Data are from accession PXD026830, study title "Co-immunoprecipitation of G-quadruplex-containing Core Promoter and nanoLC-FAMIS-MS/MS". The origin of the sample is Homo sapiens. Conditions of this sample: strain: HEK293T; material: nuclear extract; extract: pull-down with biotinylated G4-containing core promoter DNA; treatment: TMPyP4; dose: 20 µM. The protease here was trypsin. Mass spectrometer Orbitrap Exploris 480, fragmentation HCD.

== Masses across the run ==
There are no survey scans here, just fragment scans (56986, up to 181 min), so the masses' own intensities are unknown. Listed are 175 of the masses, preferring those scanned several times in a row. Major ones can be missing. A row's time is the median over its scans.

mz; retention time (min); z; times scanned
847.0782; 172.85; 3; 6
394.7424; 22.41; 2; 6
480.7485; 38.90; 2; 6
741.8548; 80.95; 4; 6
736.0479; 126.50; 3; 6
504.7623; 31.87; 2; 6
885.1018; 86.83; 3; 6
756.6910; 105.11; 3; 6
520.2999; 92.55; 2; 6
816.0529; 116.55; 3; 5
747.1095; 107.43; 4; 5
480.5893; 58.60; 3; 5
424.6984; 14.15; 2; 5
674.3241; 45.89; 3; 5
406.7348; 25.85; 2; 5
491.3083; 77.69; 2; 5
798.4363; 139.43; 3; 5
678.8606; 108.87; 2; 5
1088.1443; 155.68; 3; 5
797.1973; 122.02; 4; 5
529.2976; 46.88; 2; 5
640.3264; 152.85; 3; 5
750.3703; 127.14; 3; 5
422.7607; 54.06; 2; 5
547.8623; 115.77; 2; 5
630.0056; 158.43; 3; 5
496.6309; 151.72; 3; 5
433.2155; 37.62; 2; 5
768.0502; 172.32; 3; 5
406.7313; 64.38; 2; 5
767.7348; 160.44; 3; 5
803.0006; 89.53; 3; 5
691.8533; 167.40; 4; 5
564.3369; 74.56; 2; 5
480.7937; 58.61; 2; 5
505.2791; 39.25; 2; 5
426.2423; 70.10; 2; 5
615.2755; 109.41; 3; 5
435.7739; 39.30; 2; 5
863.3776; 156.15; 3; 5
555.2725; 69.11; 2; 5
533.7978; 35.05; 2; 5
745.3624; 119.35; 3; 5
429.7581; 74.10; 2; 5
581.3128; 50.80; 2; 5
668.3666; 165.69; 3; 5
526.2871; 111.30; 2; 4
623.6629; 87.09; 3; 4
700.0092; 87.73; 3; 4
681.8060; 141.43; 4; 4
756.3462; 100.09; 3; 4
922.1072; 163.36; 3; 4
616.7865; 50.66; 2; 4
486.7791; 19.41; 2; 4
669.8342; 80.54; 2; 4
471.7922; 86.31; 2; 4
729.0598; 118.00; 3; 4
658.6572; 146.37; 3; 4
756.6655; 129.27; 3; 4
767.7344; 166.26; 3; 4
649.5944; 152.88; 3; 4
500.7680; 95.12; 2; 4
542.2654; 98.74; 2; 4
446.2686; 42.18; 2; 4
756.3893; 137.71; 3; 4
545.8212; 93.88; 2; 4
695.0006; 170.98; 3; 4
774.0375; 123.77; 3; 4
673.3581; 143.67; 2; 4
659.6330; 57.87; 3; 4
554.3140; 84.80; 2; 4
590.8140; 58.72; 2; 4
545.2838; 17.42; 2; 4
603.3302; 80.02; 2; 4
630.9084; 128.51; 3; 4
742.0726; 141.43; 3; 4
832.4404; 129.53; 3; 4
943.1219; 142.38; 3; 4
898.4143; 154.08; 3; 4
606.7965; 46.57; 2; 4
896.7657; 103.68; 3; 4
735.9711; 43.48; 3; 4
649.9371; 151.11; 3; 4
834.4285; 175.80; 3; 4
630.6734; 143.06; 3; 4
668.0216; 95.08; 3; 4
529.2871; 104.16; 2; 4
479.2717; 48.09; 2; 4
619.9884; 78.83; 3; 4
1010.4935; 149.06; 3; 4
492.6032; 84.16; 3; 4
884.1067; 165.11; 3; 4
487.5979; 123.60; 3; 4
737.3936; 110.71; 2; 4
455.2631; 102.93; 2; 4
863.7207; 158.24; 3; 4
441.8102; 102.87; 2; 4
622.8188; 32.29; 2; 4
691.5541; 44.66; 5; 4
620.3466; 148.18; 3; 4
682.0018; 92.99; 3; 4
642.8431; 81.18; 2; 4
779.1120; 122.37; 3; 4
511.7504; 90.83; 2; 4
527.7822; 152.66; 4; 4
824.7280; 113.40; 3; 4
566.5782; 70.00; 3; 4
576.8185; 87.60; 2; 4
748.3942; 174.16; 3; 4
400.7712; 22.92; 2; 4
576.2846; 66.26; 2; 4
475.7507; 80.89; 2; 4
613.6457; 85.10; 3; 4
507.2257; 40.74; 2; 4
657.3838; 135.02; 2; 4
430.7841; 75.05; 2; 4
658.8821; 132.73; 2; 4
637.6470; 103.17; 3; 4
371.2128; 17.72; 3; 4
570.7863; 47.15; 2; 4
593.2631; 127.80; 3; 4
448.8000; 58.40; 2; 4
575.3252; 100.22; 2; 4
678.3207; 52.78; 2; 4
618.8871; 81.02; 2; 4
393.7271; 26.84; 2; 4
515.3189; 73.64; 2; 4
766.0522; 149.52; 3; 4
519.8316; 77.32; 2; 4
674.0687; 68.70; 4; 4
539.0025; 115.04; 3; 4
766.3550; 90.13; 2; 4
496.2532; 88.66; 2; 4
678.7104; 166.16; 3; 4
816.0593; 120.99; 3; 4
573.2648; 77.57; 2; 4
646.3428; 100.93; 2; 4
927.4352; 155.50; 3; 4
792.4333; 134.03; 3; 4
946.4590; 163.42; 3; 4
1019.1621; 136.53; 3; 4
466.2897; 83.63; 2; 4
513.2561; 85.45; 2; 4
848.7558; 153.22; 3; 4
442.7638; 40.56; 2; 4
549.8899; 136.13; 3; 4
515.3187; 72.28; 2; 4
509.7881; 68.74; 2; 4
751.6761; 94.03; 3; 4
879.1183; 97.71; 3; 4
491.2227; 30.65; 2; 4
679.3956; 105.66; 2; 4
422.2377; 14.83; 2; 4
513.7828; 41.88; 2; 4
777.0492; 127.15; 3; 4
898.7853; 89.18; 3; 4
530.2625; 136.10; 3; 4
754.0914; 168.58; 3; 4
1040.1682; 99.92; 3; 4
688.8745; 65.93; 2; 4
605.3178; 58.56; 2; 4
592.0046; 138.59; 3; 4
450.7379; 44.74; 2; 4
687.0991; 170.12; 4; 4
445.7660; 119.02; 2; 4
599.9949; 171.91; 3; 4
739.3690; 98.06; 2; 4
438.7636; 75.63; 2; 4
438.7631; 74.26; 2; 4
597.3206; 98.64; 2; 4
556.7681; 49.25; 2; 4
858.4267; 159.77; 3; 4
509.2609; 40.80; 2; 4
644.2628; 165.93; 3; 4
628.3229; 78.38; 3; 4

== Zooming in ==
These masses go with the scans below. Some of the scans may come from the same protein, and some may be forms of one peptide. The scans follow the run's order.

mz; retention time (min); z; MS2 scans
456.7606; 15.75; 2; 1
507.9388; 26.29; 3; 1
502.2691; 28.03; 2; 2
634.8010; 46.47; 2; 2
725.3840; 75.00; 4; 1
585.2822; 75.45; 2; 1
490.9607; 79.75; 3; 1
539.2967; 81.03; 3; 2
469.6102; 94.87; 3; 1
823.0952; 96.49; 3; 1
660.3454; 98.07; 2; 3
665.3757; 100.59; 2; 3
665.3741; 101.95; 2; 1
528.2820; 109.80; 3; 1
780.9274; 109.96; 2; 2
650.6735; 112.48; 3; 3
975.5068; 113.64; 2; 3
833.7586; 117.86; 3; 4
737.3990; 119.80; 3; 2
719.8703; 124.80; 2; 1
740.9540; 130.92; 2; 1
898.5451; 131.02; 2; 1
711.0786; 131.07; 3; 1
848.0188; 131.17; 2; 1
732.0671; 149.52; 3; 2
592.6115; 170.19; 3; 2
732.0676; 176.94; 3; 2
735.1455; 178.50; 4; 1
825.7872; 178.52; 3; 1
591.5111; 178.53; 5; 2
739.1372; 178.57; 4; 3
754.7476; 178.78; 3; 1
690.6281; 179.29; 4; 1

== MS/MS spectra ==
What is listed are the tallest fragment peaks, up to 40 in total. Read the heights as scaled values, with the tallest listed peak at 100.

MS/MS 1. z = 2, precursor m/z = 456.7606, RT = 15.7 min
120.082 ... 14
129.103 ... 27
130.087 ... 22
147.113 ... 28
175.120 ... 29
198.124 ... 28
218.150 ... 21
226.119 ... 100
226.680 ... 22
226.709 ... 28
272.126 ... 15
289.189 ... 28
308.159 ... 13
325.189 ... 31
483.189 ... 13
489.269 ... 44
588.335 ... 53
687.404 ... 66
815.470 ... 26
Ion assignments:
147.113 y1
218.150 y2
289.189 y3
489.269 y5
588.335 y6
687.404 y7
815.470 y8
226.119 b2
325.189 b3
129.103 y1-H2O
130.087 y1-NH3
308.159 b3-NH3
198.124 a2
272.126 int AEA
Best candidate: PQVVAEAAK (confidence 99%)
From: H/ACA ribonucleoprotein complex subunit DKC1 (DKC1, O60832)

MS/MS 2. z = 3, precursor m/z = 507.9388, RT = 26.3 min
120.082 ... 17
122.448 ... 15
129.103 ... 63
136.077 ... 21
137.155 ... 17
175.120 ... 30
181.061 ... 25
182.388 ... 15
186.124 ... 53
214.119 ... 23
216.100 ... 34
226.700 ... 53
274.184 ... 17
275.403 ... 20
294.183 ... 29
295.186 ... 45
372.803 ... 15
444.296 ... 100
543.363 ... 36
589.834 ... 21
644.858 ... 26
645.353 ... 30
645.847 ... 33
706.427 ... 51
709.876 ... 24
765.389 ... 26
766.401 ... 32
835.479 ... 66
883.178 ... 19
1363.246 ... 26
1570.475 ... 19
Ion assignments:
175.120 y1
274.184 y2
444.296 y4
543.363 y5
706.427 y6
835.479 y7
589.834 y11 2+
216.100 b2
644.858 y12-H2O 2+
645.353 y12-NH3 2+
186.124 int GK
136.077 immonium Y
Best candidate: SQQSAGKEYVGIVR (confidence 99%)
From: H/ACA ribonucleoprotein complex subunit DKC1 (DKC1, O60832)

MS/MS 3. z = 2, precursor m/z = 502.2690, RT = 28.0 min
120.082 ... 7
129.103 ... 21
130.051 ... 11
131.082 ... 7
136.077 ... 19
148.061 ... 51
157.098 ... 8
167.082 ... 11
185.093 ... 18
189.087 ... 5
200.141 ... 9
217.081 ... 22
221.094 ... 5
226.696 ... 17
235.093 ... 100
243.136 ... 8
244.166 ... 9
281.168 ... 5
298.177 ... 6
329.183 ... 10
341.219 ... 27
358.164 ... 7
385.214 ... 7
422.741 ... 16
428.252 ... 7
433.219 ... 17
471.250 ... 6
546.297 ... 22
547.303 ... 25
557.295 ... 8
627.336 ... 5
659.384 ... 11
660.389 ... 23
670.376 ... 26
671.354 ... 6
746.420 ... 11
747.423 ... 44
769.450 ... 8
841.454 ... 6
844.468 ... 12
Ion assignments:
148.061 y1
235.093 y2
200.141 b2
329.183 b3
428.252 b4
557.295 b5
670.376 b6
769.450 b7
130.051 y1-H2O
217.081 y2-H2O
358.164 int EVE
471.250 int EVEL
Best candidate: AKEVELVSE (confidence 99%)
From: H/ACA ribonucleoprotein complex subunit DKC1 (DKC1, O60832)

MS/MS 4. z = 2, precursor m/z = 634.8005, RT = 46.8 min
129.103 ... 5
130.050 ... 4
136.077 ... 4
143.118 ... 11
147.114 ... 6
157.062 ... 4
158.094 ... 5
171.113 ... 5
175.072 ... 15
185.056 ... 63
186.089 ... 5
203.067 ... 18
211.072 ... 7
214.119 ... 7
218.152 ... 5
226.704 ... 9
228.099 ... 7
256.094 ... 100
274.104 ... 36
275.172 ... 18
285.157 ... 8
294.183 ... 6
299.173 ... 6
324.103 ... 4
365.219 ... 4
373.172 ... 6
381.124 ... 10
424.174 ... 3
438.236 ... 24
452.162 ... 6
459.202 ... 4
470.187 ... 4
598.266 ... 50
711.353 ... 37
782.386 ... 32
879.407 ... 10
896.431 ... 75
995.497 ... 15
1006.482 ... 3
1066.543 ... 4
Ion assignments:
147.114 y1
218.152 y2
275.172 y3
438.236 y4
598.266 y5
711.353 y6
782.386 y7
896.431 y8
995.497 y9
1066.543 y10
203.067 b2
274.104 b3
373.172 b4
129.103 y1-H2O
879.407 y8-NH3
185.056 b2-H2O
256.094 b3-H2O
470.187 b5-NH3
175.072 a2
143.118 int AV-CO
158.094 int NA-CO
171.113 int AV
186.089 int NA
214.119 int VN
285.157 int AVN
299.173 int NAI
324.103 int C(cam)Y
381.124 int C(cam)YG
452.162 int C(cam)YGA
459.202 int NAIC(cam)
136.077 immonium Y
Best candidate: DSAVNAIC(cam)YGAK (confidence 99%)
From: H/ACA ribonucleoprotein complex subunit DKC1 (DKC1, O60832)

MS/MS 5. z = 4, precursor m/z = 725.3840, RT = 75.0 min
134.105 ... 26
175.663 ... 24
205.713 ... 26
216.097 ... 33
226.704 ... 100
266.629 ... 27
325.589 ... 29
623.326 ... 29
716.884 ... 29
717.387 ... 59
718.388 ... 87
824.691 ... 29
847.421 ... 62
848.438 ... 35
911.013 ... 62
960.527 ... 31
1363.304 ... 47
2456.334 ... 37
Ion assignments:
718.388 y7
847.421 y8
960.527 y9
911.013 y17 2+
216.097 b2
623.326 b17 3+
Best candidate: SQQSAGKEYVGIVRLHNAIEGGTQLSR (confidence 60%)
From: H/ACA ribonucleoprotein complex subunit DKC1 (DKC1, O60832), if the peptide is right

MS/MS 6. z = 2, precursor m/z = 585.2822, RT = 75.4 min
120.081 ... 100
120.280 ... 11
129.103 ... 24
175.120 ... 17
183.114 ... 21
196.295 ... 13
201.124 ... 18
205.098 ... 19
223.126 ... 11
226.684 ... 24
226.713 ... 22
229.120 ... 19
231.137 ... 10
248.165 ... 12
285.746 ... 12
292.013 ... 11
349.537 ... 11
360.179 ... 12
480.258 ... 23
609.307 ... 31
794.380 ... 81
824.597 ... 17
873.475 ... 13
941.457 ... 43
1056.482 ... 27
Ion assignments:
175.120 y1
480.258 y4
609.307 y5
794.380 y7
941.457 y8
1056.482 y9
229.120 b2
360.179 y6-H2O 2+
201.124 a2
205.098 int FG
120.081 immonium F
Best candidate: LDFGQEGFTR (confidence 99%)
From: 28S rRNA (cytosine(4447)-C(5))-methyltransferase (NOP2, P46087)

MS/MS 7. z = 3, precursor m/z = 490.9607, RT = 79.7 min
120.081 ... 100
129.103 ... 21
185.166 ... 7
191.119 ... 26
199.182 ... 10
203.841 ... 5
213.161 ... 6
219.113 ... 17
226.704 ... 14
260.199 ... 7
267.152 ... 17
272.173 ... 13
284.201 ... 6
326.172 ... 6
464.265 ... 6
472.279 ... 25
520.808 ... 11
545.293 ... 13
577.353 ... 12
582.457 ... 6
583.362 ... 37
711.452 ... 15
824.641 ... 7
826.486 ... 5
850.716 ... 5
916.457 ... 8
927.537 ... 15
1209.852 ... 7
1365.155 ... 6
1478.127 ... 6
Ion assignments:
272.173 y2
583.362 y5
711.452 y6
826.486 y7
927.537 y8
464.265 y8 2+
520.808 y9 2+
577.353 y10 2+
219.113 b2
191.119 a2
185.166 int VL-CO
213.161 int VL
284.201 int AVL
120.081 immonium F
Best candidate: FAVLLTDKPTIPR (confidence 99%)
From: Protein TASOR 2 (TASOR2, Q5VWN6)

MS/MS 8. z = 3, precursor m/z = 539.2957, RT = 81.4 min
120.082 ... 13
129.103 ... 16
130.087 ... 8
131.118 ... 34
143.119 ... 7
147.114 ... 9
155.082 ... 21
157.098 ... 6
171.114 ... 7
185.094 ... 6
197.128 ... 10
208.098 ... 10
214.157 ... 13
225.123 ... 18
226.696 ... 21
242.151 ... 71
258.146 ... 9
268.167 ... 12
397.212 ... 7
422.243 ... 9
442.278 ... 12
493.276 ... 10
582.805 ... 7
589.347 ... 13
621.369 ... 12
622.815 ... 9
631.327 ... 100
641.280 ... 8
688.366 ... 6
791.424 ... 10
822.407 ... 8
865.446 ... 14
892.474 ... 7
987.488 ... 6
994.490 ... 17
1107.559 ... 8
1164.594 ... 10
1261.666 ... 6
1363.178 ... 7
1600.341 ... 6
Ion assignments:
147.114 y1
422.243 y3
493.276 y4
621.369 y5
865.446 y7
994.490 y8
1107.559 y9
1164.594 y10
582.805 y10 2+
1261.666 y11
631.327 y11 2+
242.151 b2
129.103 y1-H2O
130.087 y1-NH3
258.146 y2-NH3
622.815 y11-NH3 2+
225.123 b2-NH3
214.157 a2
143.119 int GL-CO
155.082 int PG
171.114 int GL
268.167 int LPG
397.212 int PGLE
641.280 int PGLEED
120.082 immonium F
Best candidate: LQLPGLEEDKAFQK (confidence 99%)
From: Signal recognition particle subunit SRP68 (SRP68, Q9UHB9)

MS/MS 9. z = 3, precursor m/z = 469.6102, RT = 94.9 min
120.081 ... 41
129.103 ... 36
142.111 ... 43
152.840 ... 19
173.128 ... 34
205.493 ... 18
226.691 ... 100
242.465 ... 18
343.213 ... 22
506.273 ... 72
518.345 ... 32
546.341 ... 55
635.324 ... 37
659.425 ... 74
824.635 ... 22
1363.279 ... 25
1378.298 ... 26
Ion assignments:
343.213 y3
506.273 y4
635.324 y5
546.341 b4
659.425 b5
518.345 a4
Best candidate: RIYLILEYAPR (confidence 99%)
From: Aurora kinase B (AURKB, Q96GD4)

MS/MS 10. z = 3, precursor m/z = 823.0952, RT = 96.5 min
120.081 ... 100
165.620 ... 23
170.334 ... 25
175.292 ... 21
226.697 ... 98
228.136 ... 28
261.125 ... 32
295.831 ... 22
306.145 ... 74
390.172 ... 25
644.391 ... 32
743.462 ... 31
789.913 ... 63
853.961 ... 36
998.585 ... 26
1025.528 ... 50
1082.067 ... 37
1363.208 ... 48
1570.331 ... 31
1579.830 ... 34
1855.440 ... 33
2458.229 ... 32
Ion assignments:
644.391 y5
743.462 y6
789.913 y14 2+
853.961 y15 2+
306.145 b3
120.081 immonium F
Best candidate: TGFINLDKPSNPSSHEVVAWIR (confidence 60%)
From: H/ACA ribonucleoprotein complex subunit DKC1 (DKC1, O60832), if the peptide is right

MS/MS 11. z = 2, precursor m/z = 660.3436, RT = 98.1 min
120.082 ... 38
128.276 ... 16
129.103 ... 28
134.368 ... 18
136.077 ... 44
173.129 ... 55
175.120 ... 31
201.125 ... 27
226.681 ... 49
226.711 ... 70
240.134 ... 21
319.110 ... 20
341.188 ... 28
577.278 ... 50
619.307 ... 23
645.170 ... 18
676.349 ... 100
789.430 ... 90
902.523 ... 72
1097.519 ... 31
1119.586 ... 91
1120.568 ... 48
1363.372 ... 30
Ion assignments:
175.120 y1
577.278 y4
676.349 y5
789.430 y6
902.523 y7
1119.586 y9
201.125 b2
240.134 b3-H2O
173.129 a2
319.110 int TGC(cam)
Best candidate: VTGC(cam)LIVC(cam)IER (confidence 99%)
From: H/ACA ribonucleoprotein complex subunit DKC1 (DKC1, O60832)

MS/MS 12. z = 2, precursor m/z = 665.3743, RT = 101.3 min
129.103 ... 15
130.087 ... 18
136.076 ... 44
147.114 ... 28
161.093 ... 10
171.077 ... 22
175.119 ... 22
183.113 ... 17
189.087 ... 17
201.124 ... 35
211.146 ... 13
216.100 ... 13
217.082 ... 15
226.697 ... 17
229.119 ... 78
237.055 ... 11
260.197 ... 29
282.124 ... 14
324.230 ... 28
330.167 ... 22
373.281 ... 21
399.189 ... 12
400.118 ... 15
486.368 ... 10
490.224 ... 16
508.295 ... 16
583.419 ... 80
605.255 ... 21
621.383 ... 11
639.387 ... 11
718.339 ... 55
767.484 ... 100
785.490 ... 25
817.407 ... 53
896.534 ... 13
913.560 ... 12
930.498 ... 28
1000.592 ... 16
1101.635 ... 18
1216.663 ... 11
Ion assignments:
147.114 y1
260.197 y2
373.281 y3
486.368 y4
583.419 y5
785.490 y6
913.560 y7
1000.592 y8
1101.635 y9
1216.663 y10
229.119 b2
330.167 b3
129.103 y1-H2O
130.087 y1-NH3
896.534 y7-NH3
399.189 b4-H2O
201.124 a2
161.093 int TS-CO
171.077 int TS-H2O
189.087 int TS
211.146 int PL
216.100 int SQ
217.082 int DT
324.230 int PLL
Best candidate: LDTSQW(ox)PLLLK (confidence 90%)
From: H/ACA ribonucleoprotein complex subunit DKC1 (DKC1, O60832)

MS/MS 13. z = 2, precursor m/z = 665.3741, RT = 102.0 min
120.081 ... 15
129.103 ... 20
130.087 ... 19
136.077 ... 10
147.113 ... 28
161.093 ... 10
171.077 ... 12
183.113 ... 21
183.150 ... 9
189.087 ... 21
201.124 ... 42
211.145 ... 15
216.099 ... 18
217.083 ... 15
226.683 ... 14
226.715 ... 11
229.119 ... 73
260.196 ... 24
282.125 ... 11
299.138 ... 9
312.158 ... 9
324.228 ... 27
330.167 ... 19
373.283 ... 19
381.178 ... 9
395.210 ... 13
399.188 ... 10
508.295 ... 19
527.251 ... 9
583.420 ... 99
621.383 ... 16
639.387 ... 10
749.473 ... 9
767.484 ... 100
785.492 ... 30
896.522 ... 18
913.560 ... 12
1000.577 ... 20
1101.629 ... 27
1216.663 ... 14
Same precursor as scan 12. Shared peaks include that scan's y2, y3, y5, y6, y7, y8, y9 and y10.
Ion assignments:
147.113 y1
260.196 y2
373.283 y3
583.420 y5
785.492 y6
913.560 y7
1000.577 y8
1101.629 y9
1216.663 y10
229.119 b2
330.167 b3
129.103 y1-H2O
130.087 y1-NH3
896.522 y7-NH3
312.158 b3-H2O
399.188 b4-H2O
527.251 b5-H2O
201.124 a2
161.093 int TS-CO
171.077 int TS-H2O
183.150 int PL-CO
189.087 int TS
211.145 int PL
216.099 int SQ
217.083 int DT
324.228 int PLL
Best candidate: LDTSQW(ox)PLLLK (confidence 90%)
From: H/ACA ribonucleoprotein complex subunit DKC1 (DKC1, O60832)

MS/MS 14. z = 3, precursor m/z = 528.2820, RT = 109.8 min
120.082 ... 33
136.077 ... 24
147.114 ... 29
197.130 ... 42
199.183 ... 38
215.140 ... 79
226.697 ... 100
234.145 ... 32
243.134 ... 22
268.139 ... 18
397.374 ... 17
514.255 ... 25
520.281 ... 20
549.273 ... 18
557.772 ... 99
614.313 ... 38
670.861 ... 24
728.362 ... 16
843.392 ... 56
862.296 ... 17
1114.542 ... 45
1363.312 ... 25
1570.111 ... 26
Ion assignments:
147.114 y1
234.145 y2
520.281 y5
843.392 y8
514.255 y10 2+
1114.542 y11
557.772 y11 2+
614.313 y12 2+
670.861 y13 2+
243.134 b2
215.140 a2
Best candidate: ELLLSAIDSVNATSK with a sodium ion in place of a proton (+21.982 Da) (unlocalised) (confidence 90%)
From: 28S rRNA (cytosine(4447)-C(5))-methyltransferase (NOP2, P46087)

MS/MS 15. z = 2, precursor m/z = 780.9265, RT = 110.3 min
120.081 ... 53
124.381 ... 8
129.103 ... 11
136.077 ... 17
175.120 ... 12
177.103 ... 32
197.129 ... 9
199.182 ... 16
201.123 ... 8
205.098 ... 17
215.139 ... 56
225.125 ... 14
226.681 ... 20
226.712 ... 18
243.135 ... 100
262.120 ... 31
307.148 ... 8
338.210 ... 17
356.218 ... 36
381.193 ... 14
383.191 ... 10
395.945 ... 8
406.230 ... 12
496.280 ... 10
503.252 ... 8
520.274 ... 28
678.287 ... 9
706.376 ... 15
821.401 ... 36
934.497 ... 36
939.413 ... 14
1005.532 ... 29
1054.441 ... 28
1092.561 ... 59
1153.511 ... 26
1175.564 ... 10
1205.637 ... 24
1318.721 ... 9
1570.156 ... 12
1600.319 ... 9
Against scan 14, this peptide measures about 21.99 Da lighter. Shared peaks include scan 14's b2 and y5. Moved by the same mass: that scan's y8 to 821.401, y11 to 1092.561.
Ion assignments:
406.230 y4
520.274 y5
706.376 y7
821.401 y8
934.497 y9
1005.532 y10
1092.561 y11
1205.637 y12
1318.721 y13
243.135 b2
356.218 b3
129.103 y1-H2O
503.252 y5-NH3
225.125 b2-H2O
338.210 b3-H2O
215.139 a2
201.123 int LS
Best candidate: ELLLSAIDSVNATSK (confidence 99%)
From: 28S rRNA (cytosine(4447)-C(5))-methyltransferase (NOP2, P46087)
Probable second peptide in the scan: GFGFVDFNSEEDAK (2+), giving b2 205.098, b3 262.120, y8 939.413, y9 1054.441, y10 1153.511

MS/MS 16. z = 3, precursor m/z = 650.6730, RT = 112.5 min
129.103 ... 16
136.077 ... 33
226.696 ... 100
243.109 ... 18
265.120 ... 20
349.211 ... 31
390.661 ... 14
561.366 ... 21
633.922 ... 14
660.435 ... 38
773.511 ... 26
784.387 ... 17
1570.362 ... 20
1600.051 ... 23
Ion assignments:
349.211 y3
561.366 y5
660.435 y6
773.511 y7
129.103 y1-H2O
265.120 a2
243.109 int NQ
136.077 immonium Y
Best candidate: YEDGIEVNQEIVVITTK (confidence 90%)
From: H/ACA ribonucleoprotein complex subunit DKC1 (DKC1, O60832)

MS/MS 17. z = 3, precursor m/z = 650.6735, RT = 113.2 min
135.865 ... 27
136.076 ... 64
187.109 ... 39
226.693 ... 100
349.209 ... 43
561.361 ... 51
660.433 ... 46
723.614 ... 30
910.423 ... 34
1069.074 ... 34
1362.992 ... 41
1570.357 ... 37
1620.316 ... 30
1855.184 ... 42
The same precursor as scan 16. Shared peaks include that scan's y3, y5 and y6.
Ion assignments:
349.209 y3
561.361 y5
660.433 y6
136.076 immonium Y
Best candidate: YEDGIEVNQEIVVITTK (confidence 60%)
From: H/ACA ribonucleoprotein complex subunit DKC1 (DKC1, O60832), if the peptide is right

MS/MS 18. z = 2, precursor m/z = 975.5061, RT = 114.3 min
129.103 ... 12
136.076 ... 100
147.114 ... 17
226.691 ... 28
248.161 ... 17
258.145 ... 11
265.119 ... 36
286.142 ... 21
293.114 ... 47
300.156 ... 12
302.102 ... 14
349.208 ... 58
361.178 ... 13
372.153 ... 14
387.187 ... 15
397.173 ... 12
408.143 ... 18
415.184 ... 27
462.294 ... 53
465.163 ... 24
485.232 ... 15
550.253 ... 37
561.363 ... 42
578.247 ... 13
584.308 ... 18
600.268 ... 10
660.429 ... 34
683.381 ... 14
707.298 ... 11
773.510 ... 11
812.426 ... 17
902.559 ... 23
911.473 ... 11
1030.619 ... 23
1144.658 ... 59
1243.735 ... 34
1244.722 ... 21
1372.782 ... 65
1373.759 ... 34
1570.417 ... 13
The same neutral mass as scan 16, in a different charge state, but 2 min later. Shared peaks include that scan's y3, y5, y6 and y7.
Ion assignments:
147.114 y1
248.161 y2
349.208 y3
462.294 y4
561.363 y5
660.429 y6
773.510 y7
902.559 y8
1030.619 y9
1144.658 y10
1243.735 y11
1372.782 y12
293.114 b2
408.143 b3
465.163 b4
578.247 b5
707.298 b6
129.103 y1-H2O
265.119 a2
550.253 a5
286.142 int DGI
300.156 int GIE
302.102 int EDG
372.153 int NQE
415.184 int EDGI
136.076 immonium Y
Best candidate: YEDGIEVNQEIVVITTK (confidence 99%)
From: H/ACA ribonucleoprotein complex subunit DKC1 (DKC1, O60832)

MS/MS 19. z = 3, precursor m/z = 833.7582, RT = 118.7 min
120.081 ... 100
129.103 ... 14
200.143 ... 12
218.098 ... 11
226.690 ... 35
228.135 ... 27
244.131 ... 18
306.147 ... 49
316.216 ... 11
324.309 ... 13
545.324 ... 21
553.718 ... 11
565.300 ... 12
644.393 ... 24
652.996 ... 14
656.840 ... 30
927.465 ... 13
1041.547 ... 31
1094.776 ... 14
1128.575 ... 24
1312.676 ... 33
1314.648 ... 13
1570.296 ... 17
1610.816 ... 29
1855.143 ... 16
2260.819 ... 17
Ion assignments: no ion series assigned
Best candidate: unidentified

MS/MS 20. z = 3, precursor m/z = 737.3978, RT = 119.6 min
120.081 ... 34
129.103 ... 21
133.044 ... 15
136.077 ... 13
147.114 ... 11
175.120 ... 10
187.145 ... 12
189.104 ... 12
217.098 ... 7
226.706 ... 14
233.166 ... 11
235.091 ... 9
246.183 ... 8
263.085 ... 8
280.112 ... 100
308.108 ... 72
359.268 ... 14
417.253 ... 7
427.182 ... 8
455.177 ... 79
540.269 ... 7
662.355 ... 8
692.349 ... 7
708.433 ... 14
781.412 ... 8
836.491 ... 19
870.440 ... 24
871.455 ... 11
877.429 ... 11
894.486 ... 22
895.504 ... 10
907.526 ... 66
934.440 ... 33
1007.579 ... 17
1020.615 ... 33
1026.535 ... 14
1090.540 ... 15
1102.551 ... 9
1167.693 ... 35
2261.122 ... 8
Ion assignments:
175.120 y1
417.253 y3
692.349 y5
877.429 y7
934.440 y8
1090.540 y10
781.412 b7
894.486 b8
1007.579 b9
1026.535 y10-CH4SO
187.145 a2
133.044 immonium C(cam)
Best candidate: TLC(cam)VHLGLLLGVGGQM(ox)QELR (confidence 90%)
From: H/ACA ribonucleoprotein complex subunit DKC1 (DKC1, O60832)
Probable second peptide in the scan: C(cam)FFIAQSYVLVK (2+), giving y1 147.114, y2 246.183, b2 308.108, y3 359.268, b3 455.177, y6 708.433, y7 836.491, y9 1020.615, y10 1167.693

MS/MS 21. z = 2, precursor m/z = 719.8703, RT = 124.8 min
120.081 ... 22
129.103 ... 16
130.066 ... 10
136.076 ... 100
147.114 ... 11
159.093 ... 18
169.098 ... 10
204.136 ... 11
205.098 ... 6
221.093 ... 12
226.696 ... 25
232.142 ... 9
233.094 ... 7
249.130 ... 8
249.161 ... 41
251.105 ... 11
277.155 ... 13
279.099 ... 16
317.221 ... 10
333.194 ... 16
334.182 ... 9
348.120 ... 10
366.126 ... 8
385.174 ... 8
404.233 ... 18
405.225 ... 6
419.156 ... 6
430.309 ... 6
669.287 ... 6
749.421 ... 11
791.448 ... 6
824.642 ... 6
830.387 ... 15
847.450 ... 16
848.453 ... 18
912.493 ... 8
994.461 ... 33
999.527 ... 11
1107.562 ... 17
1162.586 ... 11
Ion assignments:
147.114 y1
204.136 y2
317.221 y3
430.309 y4
749.421 y7
912.493 y8
999.527 y9
1162.586 y10
277.155 b2
129.103 y1-H2O
249.161 a2
221.093 int YG
233.094 int YS-H2O
251.105 int YS
120.081 immonium F
136.076 immonium Y
Best candidate: IYYSYGDFLLGK (confidence 90%)
From: 28S rRNA (cytosine(4447)-C(5))-methyltransferase (NOP2, P46087)

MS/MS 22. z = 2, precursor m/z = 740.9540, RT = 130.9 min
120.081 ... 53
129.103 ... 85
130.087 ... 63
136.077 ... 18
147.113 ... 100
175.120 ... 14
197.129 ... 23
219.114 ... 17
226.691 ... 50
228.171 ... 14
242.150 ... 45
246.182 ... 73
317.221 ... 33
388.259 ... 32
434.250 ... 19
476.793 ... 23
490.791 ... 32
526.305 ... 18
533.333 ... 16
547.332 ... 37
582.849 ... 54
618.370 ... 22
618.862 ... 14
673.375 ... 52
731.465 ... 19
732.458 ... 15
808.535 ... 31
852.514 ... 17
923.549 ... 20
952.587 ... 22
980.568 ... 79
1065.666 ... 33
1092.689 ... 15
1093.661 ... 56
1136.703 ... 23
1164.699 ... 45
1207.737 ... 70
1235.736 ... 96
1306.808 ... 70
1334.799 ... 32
Ion assignments:
147.113 y1
246.182 y2
317.221 y3
388.259 y4
808.535 y8
1092.689 y10
242.150 b3
673.375 b6
434.250 b8 2+
980.568 b9
490.791 b9 2+
1093.661 b10
547.332 b10 2+
1164.699 b11
582.849 b11 2+
1235.736 b12
618.370 b12 2+
1334.799 b13
129.103 y1-H2O
130.087 y1-NH3
228.171 y2-H2O
1065.666 a10
1136.703 a11
1207.737 a12
1306.808 a13
120.081 immonium F
Best candidate: GALFQRPPLIAAVK (confidence 99%)
From: H/ACA ribonucleoprotein complex subunit DKC1 (DKC1, O60832)

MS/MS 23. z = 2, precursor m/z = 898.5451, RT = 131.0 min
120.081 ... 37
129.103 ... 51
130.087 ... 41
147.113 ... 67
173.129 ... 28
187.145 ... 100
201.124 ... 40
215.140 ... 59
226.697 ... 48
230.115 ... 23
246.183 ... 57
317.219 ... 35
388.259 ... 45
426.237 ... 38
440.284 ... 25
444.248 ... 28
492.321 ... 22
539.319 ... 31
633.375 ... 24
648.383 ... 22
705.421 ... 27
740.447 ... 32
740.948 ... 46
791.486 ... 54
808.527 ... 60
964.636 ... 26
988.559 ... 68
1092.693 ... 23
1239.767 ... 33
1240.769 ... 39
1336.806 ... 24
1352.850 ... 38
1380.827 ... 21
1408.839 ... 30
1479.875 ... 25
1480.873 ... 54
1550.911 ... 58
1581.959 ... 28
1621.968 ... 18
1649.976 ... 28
Compared with scan 22, the neutral mass is about 315.18 Da heavier. The peaks in common include scan 22's y1, y2, y3, y4, y8 and y10. Moved by the same mass, divided by the ion's charge: scan 22's b6 to 988.559 (b9 here), b9 2+ to 648.383 (b12 2+ here), b10 to 1408.839 (b13 here), b11 to 1479.875 (b14 here), b11 2+ to 740.447 (b14 2+ here).
Ion assignments:
147.113 y1
246.183 y2
317.219 y3
388.259 y4
808.527 y8
964.636 y9
1092.693 y10
1239.767 y11
1352.850 y12
740.948 y14 2+
1581.959 y15
791.486 y15 2+
215.140 b2
444.248 b5
988.559 b9
648.383 b12 2+
1408.839 b13
1479.875 b14
740.447 b14 2+
1550.911 b15
1649.976 b16
129.103 y1-H2O
130.087 y1-NH3
426.237 b5-H2O
539.319 b6-H2O
187.145 a2
230.115 int TGA
492.321 int PPLIA
120.081 immonium F
1240.769 y11 isotope
Best candidate: TLTGALFQRPPLIAAVK (confidence 99%)
From: H/ACA ribonucleoprotein complex subunit DKC1 (DKC1, O60832)

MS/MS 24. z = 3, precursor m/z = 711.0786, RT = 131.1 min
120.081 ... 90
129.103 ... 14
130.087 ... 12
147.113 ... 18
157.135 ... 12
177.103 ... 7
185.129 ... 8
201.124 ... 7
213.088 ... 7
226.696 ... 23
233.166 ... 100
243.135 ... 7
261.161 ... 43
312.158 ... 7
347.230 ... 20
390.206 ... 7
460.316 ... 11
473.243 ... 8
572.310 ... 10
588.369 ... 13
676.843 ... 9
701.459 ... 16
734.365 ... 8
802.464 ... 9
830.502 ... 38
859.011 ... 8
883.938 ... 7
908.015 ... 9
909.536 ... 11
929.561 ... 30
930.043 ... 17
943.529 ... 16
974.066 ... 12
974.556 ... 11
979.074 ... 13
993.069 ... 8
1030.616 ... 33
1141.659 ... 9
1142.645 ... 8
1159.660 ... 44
Ion assignments: no ion series assigned
Best candidate: none found

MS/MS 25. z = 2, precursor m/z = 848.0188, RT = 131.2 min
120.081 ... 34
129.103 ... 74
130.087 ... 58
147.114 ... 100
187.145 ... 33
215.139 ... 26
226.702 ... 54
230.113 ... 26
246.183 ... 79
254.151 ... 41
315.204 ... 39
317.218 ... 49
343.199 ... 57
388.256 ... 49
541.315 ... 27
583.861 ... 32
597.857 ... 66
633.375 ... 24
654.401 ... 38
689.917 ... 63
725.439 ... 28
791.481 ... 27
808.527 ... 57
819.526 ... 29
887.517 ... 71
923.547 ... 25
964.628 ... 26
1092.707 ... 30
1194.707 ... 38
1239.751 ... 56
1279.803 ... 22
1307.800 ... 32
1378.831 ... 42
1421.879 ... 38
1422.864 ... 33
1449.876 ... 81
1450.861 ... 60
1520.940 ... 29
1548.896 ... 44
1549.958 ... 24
Relative to scan 23, this peptide measures about 101.05 Da lighter. Recurring here: scan 23's y2, y3, y4, y8, y9, y10, y11 and y15 2+. Shifted by that mass, divided by the ion's charge: scan 23's b5 to 343.199 (b4 here), b9 to 887.517 (b8 here), b12 2+ to 597.857 (b11 2+ here), b13 to 1307.800 (b12 here), b14 to 1378.831 (b13 here).
Ion assignments:
147.114 y1
246.183 y2
317.218 y3
388.256 y4
808.527 y8
964.628 y9
1092.707 y10
1239.751 y11
791.481 y15 2+
215.139 b2
343.199 b4
887.517 b8
541.315 b10 2+
1194.707 b11
597.857 b11 2+
1307.800 b12
654.401 b12 2+
1378.831 b13
689.917 b13 2+
1449.876 b14
725.439 b14 2+
129.103 y1-H2O
130.087 y1-NH3
254.151 b3-H2O
187.145 a2
315.204 a4
1279.803 a12
1421.879 a14
230.113 int TGA
120.081 immonium F
Best candidate: LTGALFQRPPLIAAVK (confidence 99%)
From: H/ACA ribonucleoprotein complex subunit DKC1 (DKC1, O60832)

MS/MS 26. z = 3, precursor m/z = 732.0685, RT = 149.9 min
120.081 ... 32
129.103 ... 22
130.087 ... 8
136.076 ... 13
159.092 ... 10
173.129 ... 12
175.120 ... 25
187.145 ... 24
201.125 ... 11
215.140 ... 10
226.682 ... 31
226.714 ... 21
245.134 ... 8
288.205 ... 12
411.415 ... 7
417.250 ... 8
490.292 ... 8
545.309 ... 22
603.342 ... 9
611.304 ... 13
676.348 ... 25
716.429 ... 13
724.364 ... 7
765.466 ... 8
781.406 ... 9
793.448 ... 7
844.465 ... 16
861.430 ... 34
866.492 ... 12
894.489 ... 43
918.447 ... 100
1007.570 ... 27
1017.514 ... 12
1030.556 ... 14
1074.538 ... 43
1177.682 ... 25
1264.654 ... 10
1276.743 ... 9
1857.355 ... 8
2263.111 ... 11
Against scan 20, this peptide measures about 15.99 Da lighter. Recurring here: that scan's b7, b8, b9, y1 and y3. Moved by the same mass: scan 20's y5 to 676.348, y7 to 861.430, y8 to 918.447, y10 to 1074.538.
Ion assignments:
175.120 y1
288.205 y2
417.250 y3
545.309 y4
676.348 y5
861.430 y7
918.447 y8
1017.514 y9
1074.538 y10
215.140 b2
611.304 b5
781.406 b7
894.489 b8
1007.570 b9
1177.682 b11
1276.743 b12
187.145 a2
866.492 a8
Best candidate: TLC(cam)VHLGLLLGVGGQMQELR (confidence 99%)
From: H/ACA ribonucleoprotein complex subunit DKC1 (DKC1, O60832)

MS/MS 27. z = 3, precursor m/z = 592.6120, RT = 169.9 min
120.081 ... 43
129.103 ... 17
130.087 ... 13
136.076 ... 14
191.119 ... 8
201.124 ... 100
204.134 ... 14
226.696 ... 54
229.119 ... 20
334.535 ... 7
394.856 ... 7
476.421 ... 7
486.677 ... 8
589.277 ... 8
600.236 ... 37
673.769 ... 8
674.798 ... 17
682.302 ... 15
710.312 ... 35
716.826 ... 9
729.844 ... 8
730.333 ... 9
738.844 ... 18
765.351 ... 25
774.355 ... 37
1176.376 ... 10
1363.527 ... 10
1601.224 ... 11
Ion assignments:
204.134 y2
730.333 y6
682.302 y11 2+
738.844 y12 2+
774.355 y13 2+
229.119 b2
129.103 y1-H2O
130.087 y1-NH3
729.844 y12-H2O 2+
765.351 y13-H2O 2+
201.124 a2
120.081 immonium F
136.076 immonium Y
Best candidate: DLAIYYSYGDFLLGK, carrying a calcium ion in place of two protons (+37.947 Da) at an undetermined site (confidence 40%)
From: 28S rRNA (cytosine(4447)-C(5))-methyltransferase (NOP2, P46087), if the peptide is right

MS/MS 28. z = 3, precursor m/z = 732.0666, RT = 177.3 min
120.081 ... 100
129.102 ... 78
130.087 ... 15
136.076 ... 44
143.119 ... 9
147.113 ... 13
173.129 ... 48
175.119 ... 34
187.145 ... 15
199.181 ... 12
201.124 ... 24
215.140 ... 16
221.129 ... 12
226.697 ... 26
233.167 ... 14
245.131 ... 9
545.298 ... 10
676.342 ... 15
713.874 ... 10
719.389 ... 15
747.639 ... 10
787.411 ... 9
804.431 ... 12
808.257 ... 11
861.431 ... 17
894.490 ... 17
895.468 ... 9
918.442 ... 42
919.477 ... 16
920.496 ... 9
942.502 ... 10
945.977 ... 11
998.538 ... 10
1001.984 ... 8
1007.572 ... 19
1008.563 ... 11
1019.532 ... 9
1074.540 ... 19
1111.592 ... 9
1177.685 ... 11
Same precursor as scan 26, but 27 min later. Recurring here: that scan's b9, b11, y1, y4, y5, y7, y8 and y10.
Ion assignments:
175.119 y1
545.298 y4
676.342 y5
861.431 y7
918.442 y8
1074.540 y10
215.140 b2
894.490 b8
1007.572 b9
1177.685 b11
187.145 a2
Best candidate: TLC(cam)VHLGLLLGVGGQMQELR (confidence 99%)
From: H/ACA ribonucleoprotein complex subunit DKC1 (DKC1, O60832)

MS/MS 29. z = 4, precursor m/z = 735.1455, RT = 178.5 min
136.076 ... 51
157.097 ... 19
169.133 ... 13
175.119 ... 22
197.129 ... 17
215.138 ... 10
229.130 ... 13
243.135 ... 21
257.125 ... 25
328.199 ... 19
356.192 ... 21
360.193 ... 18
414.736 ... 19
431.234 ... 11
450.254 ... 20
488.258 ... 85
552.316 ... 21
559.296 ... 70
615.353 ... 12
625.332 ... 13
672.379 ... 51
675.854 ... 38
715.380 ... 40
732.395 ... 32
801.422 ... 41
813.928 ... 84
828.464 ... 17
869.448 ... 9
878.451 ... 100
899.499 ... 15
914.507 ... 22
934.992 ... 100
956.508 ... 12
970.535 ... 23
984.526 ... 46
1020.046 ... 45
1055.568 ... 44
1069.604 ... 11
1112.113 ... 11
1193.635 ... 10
Ion assignments: no ion series assigned
Best candidate: unknown

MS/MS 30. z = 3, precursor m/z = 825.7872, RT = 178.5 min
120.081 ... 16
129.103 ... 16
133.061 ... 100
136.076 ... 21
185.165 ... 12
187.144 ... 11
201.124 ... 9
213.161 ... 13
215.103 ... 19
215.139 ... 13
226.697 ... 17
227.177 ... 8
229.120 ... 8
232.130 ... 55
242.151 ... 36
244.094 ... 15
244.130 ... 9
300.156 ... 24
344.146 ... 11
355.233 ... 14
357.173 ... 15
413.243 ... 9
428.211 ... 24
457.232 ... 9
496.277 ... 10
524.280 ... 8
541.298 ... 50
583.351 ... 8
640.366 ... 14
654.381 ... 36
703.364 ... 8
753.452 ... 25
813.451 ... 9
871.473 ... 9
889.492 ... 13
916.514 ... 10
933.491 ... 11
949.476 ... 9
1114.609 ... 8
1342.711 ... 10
Ion assignments:
133.061 y1
232.130 y2
889.492 y8
300.156 b3
428.211 b4
541.298 b5
654.381 b6
753.452 b7
916.514 b8
215.103 y2-NH3
185.165 int LV-CO
187.144 int TI-CO
201.124 int LS
213.161 int LV
215.139 int TI
227.177 int LL
229.120 int DI
242.151 int IQ
244.130 int DK
344.146 int IDD
355.233 int IQL
457.232 int IDDL
136.076 immonium Y
Best candidate: ADIQLLVYTIDDLIDKLSTIVN (confidence 90%)
From: Palmitoyl-protein thioesterase ABHD10, mitochondrial (ABHD10, Q9NUJ1)

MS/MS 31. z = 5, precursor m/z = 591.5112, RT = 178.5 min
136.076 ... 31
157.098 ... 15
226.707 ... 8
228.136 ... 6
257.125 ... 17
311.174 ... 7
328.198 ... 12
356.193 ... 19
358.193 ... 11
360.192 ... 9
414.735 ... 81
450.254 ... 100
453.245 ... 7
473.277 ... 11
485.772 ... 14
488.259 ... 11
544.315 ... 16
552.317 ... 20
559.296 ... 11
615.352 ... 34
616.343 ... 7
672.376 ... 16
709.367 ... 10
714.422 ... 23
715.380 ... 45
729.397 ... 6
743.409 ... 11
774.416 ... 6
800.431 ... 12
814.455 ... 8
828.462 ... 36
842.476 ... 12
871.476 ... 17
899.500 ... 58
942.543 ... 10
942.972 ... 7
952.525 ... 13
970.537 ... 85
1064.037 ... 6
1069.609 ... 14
Ion assignments:
488.259 y5
559.296 y6
672.376 y7
942.972 y17 2+
157.098 b2
228.136 b3
356.193 b5
453.245 b6
552.317 b7
715.380 b8
828.462 b9
899.500 b10
970.537 b11
1069.609 b12
952.525 b11-H2O
328.198 a5
942.543 a11
257.125 int NAA
360.192 int PVY
473.277 int PVYL
544.315 int PVYLA
615.352 int PVYLAA
136.076 immonium Y
Best candidate: VGAGAPVYLAAVLEYLTAEILELAGNAAR, carrying a calcium ion in place of two protons (+37.947 Da) at an undetermined site (confidence 40%)
From: Histone H2A type 1-D (H2AC7, P20671) (or a close relative), if the peptide is right

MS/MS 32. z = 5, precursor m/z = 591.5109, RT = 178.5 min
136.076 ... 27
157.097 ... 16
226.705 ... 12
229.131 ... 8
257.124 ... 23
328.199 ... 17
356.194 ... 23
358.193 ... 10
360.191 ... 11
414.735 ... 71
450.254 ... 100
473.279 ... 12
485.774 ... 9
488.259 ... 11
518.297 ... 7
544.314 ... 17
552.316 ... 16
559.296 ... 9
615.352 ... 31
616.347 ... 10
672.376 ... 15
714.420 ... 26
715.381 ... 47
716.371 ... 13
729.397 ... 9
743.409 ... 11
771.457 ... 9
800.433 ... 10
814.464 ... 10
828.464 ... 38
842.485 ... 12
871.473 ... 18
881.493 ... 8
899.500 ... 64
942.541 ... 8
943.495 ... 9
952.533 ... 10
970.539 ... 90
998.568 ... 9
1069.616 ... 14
Ion assignments:
488.259 y5
559.296 y6
672.376 y7
157.097 b2
356.194 b5
552.316 b7
715.381 b8
828.464 b9
899.500 b10
970.539 b11
1069.616 b12
229.131 y2-NH3
881.493 b10-H2O
952.533 b11-H2O
328.199 a5
942.541 a11
257.124 int NAA
360.191 int PVY
473.279 int PVYL
544.314 int PVYLA
615.352 int PVYLAA
136.076 immonium Y
Best candidate: VGAGAPVYLAAVLEYLTAEILELAGNAAR and a calcium ion in place of two protons (+37.947 Da), position not fixed by the fragments (confidence 40%)
From: Histone H2A type 1-D (H2AC7, P20671) (or a close relative), if the peptide is right

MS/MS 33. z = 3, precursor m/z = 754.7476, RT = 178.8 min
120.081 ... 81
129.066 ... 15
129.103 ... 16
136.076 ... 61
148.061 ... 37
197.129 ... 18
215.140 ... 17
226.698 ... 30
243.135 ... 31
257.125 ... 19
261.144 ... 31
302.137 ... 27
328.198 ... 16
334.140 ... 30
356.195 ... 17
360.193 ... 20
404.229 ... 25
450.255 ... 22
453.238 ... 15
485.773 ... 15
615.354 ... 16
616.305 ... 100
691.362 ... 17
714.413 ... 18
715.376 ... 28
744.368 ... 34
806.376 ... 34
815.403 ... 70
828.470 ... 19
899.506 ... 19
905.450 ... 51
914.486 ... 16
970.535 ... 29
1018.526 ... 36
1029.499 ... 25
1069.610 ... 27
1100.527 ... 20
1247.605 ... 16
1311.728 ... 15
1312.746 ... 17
Ion assignments:
148.061 y1
261.144 y2
356.195 b5
453.238 b6
715.376 b8
828.470 b9
899.506 b10
970.535 b11
1069.610 b12
1311.728 b14
243.135 y2-H2O
129.103 a2
328.198 a5
257.125 int GAGA
302.137 int TAE
360.193 int PVY
615.354 int PVYLAA
136.076 immonium Y
Best candidate: VGAGAPVYLAAVLEYLTAEILE (confidence 90%)
From: Histone H2A type 1-D (H2AC7, P20671) (or a close relative)

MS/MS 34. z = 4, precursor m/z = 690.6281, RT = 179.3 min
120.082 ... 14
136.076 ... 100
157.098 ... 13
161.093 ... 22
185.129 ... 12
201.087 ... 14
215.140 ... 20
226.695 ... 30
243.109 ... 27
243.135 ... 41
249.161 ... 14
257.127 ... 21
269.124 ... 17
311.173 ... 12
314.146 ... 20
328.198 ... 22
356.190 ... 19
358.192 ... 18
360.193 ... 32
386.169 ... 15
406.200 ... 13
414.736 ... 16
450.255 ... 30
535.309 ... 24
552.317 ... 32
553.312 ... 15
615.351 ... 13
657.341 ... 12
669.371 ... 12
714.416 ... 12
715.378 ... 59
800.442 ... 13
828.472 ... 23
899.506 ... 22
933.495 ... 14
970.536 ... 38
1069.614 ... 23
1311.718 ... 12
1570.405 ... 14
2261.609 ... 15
Relative to scan 33, the neutral mass is about 497.26 Da heavier. The peaks in common include that scan's b5, b8, b9, b10, b11, b12 and b14.
Ion assignments:
161.093 y2
157.098 b2
356.190 b5
552.317 b7
715.378 b8
828.472 b9
899.506 b10
970.536 b11
1069.614 b12
1311.718 b14
257.127 y3-H2O
314.146 y4-H2O
386.169 y5-NH3
328.198 a5
185.129 int LA
201.087 int AE
215.140 int LT
243.109 int AGN
243.135 int LE
360.193 int PVY
406.200 int LEY
615.351 int PVYLAA
136.076 immonium Y
Best candidate: VGAGAPVYLAAVLEYLTAEILELAGNAA (confidence 90%)
From: Histone H2A type 1-D (H2AC7, P20671) (or a close relative)

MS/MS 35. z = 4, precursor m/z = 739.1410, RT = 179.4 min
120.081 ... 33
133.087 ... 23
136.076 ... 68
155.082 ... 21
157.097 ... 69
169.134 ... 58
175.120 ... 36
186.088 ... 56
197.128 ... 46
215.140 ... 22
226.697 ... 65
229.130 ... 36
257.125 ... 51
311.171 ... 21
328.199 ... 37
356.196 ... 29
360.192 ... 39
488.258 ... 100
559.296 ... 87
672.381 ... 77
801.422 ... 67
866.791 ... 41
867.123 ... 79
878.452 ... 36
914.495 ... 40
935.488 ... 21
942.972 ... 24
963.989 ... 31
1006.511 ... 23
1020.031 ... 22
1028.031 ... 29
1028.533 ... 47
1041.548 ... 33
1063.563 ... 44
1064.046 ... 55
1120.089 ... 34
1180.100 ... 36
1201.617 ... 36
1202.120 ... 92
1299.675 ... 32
Ion assignments:
175.120 y1
488.258 y5
559.296 y6
672.381 y7
801.422 y8
914.495 y9
942.972 y17 2+
1028.031 y19 2+
1063.563 y20 2+
1120.089 y21 2+
1201.617 y22 2+
1299.675 y24 2+
157.097 b2
356.196 b5
229.130 y2-NH3
328.199 a5
169.134 int PV-CO
186.088 int NA
197.128 int PV
215.140 int LT
257.125 int NAA
360.192 int PVY
136.076 immonium Y
1028.533 y19 2+ isotope
1202.120 y22 2+ isotope
Best candidate: VGAGAPVYLAAVLEYLTAEILELAGNAAR and a potassium ion in place of a proton (+37.956 Da), position not fixed by the fragments (confidence 40%)
From: Histone H2A type 1-D (H2AC7, P20671) (or a close relative), if the peptide is right

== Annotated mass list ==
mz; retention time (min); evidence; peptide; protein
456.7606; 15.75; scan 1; PQVVAEAAK; DKC1
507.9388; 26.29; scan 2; SQQSAGKEYVGIVR; DKC1
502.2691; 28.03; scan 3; AKEVELVSE; DKC1
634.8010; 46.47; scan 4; DSAVNAIC(cam)YGAK; DKC1
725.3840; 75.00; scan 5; SQQSAGKEYVGIVRLHNAIEGGTQLSR (uncertain); DKC1, if the peptide is right
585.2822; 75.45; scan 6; LDFGQEGFTR; NOP2
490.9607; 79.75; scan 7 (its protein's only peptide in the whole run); FAVLLTDKPTIPR; TASOR2 (rests on one peptide)
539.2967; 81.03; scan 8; LQLPGLEEDKAFQK; SRP68
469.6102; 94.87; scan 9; RIYLILEYAPR; AURKB
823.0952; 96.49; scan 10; TGFINLDKPSNPSSHEVVAWIR (uncertain); DKC1, if the peptide is right
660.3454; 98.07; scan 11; VTGC(cam)LIVC(cam)IER; DKC1
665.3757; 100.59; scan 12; LDTSQW(ox)PLLLK; DKC1
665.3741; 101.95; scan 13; LDTSQW(ox)PLLLK; DKC1
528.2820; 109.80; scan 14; ELLLSAIDSVNATSK + a sodium ion in place of a proton (+21.982 Da) (site open); NOP2
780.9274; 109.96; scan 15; ELLLSAIDSVNATSK; NOP2
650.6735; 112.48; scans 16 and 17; YEDGIEVNQEIVVITTK; DKC1
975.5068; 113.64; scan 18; YEDGIEVNQEIVVITTK; DKC1
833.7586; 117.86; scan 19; not assigned; -
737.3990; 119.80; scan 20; TLC(cam)VHLGLLLGVGGQM(ox)QELR; DKC1
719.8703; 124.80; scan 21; IYYSYGDFLLGK; NOP2
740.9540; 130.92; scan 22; GALFQRPPLIAAVK; DKC1
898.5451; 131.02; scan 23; TLTGALFQRPPLIAAVK; DKC1
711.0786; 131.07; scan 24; not assigned; -
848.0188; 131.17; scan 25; LTGALFQRPPLIAAVK; DKC1
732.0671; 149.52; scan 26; TLC(cam)VHLGLLLGVGGQMQELR; DKC1
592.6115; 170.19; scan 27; DLAIYYSYGDFLLGK and a calcium ion in place of two protons (+37.947 Da), position not fixed by the fragments (only a guess); NOP2, if the peptide is right
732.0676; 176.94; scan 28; TLC(cam)VHLGLLLGVGGQMQELR; DKC1
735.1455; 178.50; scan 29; not assigned; -
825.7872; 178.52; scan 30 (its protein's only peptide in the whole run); ADIQLLVYTIDDLIDKLSTIVN; ABHD10 (rests on one peptide)
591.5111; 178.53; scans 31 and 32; VGAGAPVYLAAVLEYLTAEILELAGNAAR with a calcium ion in place of two protons (+37.947 Da) (unlocalised) (only a guess); H2AC7 (or a close relative), if the peptide is right
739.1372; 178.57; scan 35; VGAGAPVYLAAVLEYLTAEILELAGNAAR with a potassium ion in place of a proton (+37.956 Da); the site is not settled (only a guess); H2AC7 (or a close relative), if the peptide is right
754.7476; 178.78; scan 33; VGAGAPVYLAAVLEYLTAEILE; H2AC7 (or a close relative)
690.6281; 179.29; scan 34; VGAGAPVYLAAVLEYLTAEILELAGNAA; H2AC7 (or a close relative)

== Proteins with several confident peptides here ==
- Scans 1, 2, 3, 4, 11, 12, 13, 16, 18, 20, 22, 23, 25, 26 and 28: 11 peptides of H/ACA ribonucleoprotein complex subunit DKC1 (DKC1, O60832). These scans cover residues 47-57, 128-138, 145-158, 175-191, 228-247, 303-314, 323-339, 435-443 and 506-514 of its 514 residues. Scans 5, 10 and 17 may belong here too.
- Scans 6, 14, 15 and 21: 3 peptides of 28S rRNA (cytosine(4447)-C(5))-methyltransferase (NOP2, P46087). These scans cover residues 276-287, 493-507 and 544-553 of its 812 residues. Scan 27 may belong here too.
- Scans 33 and 34: 2 peptides of Histone H2A type 1-D (H2AC7, P20671). These scans cover residues 44-71 of its 130 residues. Each could also come from a close relative. Scans 31, 32 and 35 may belong here too.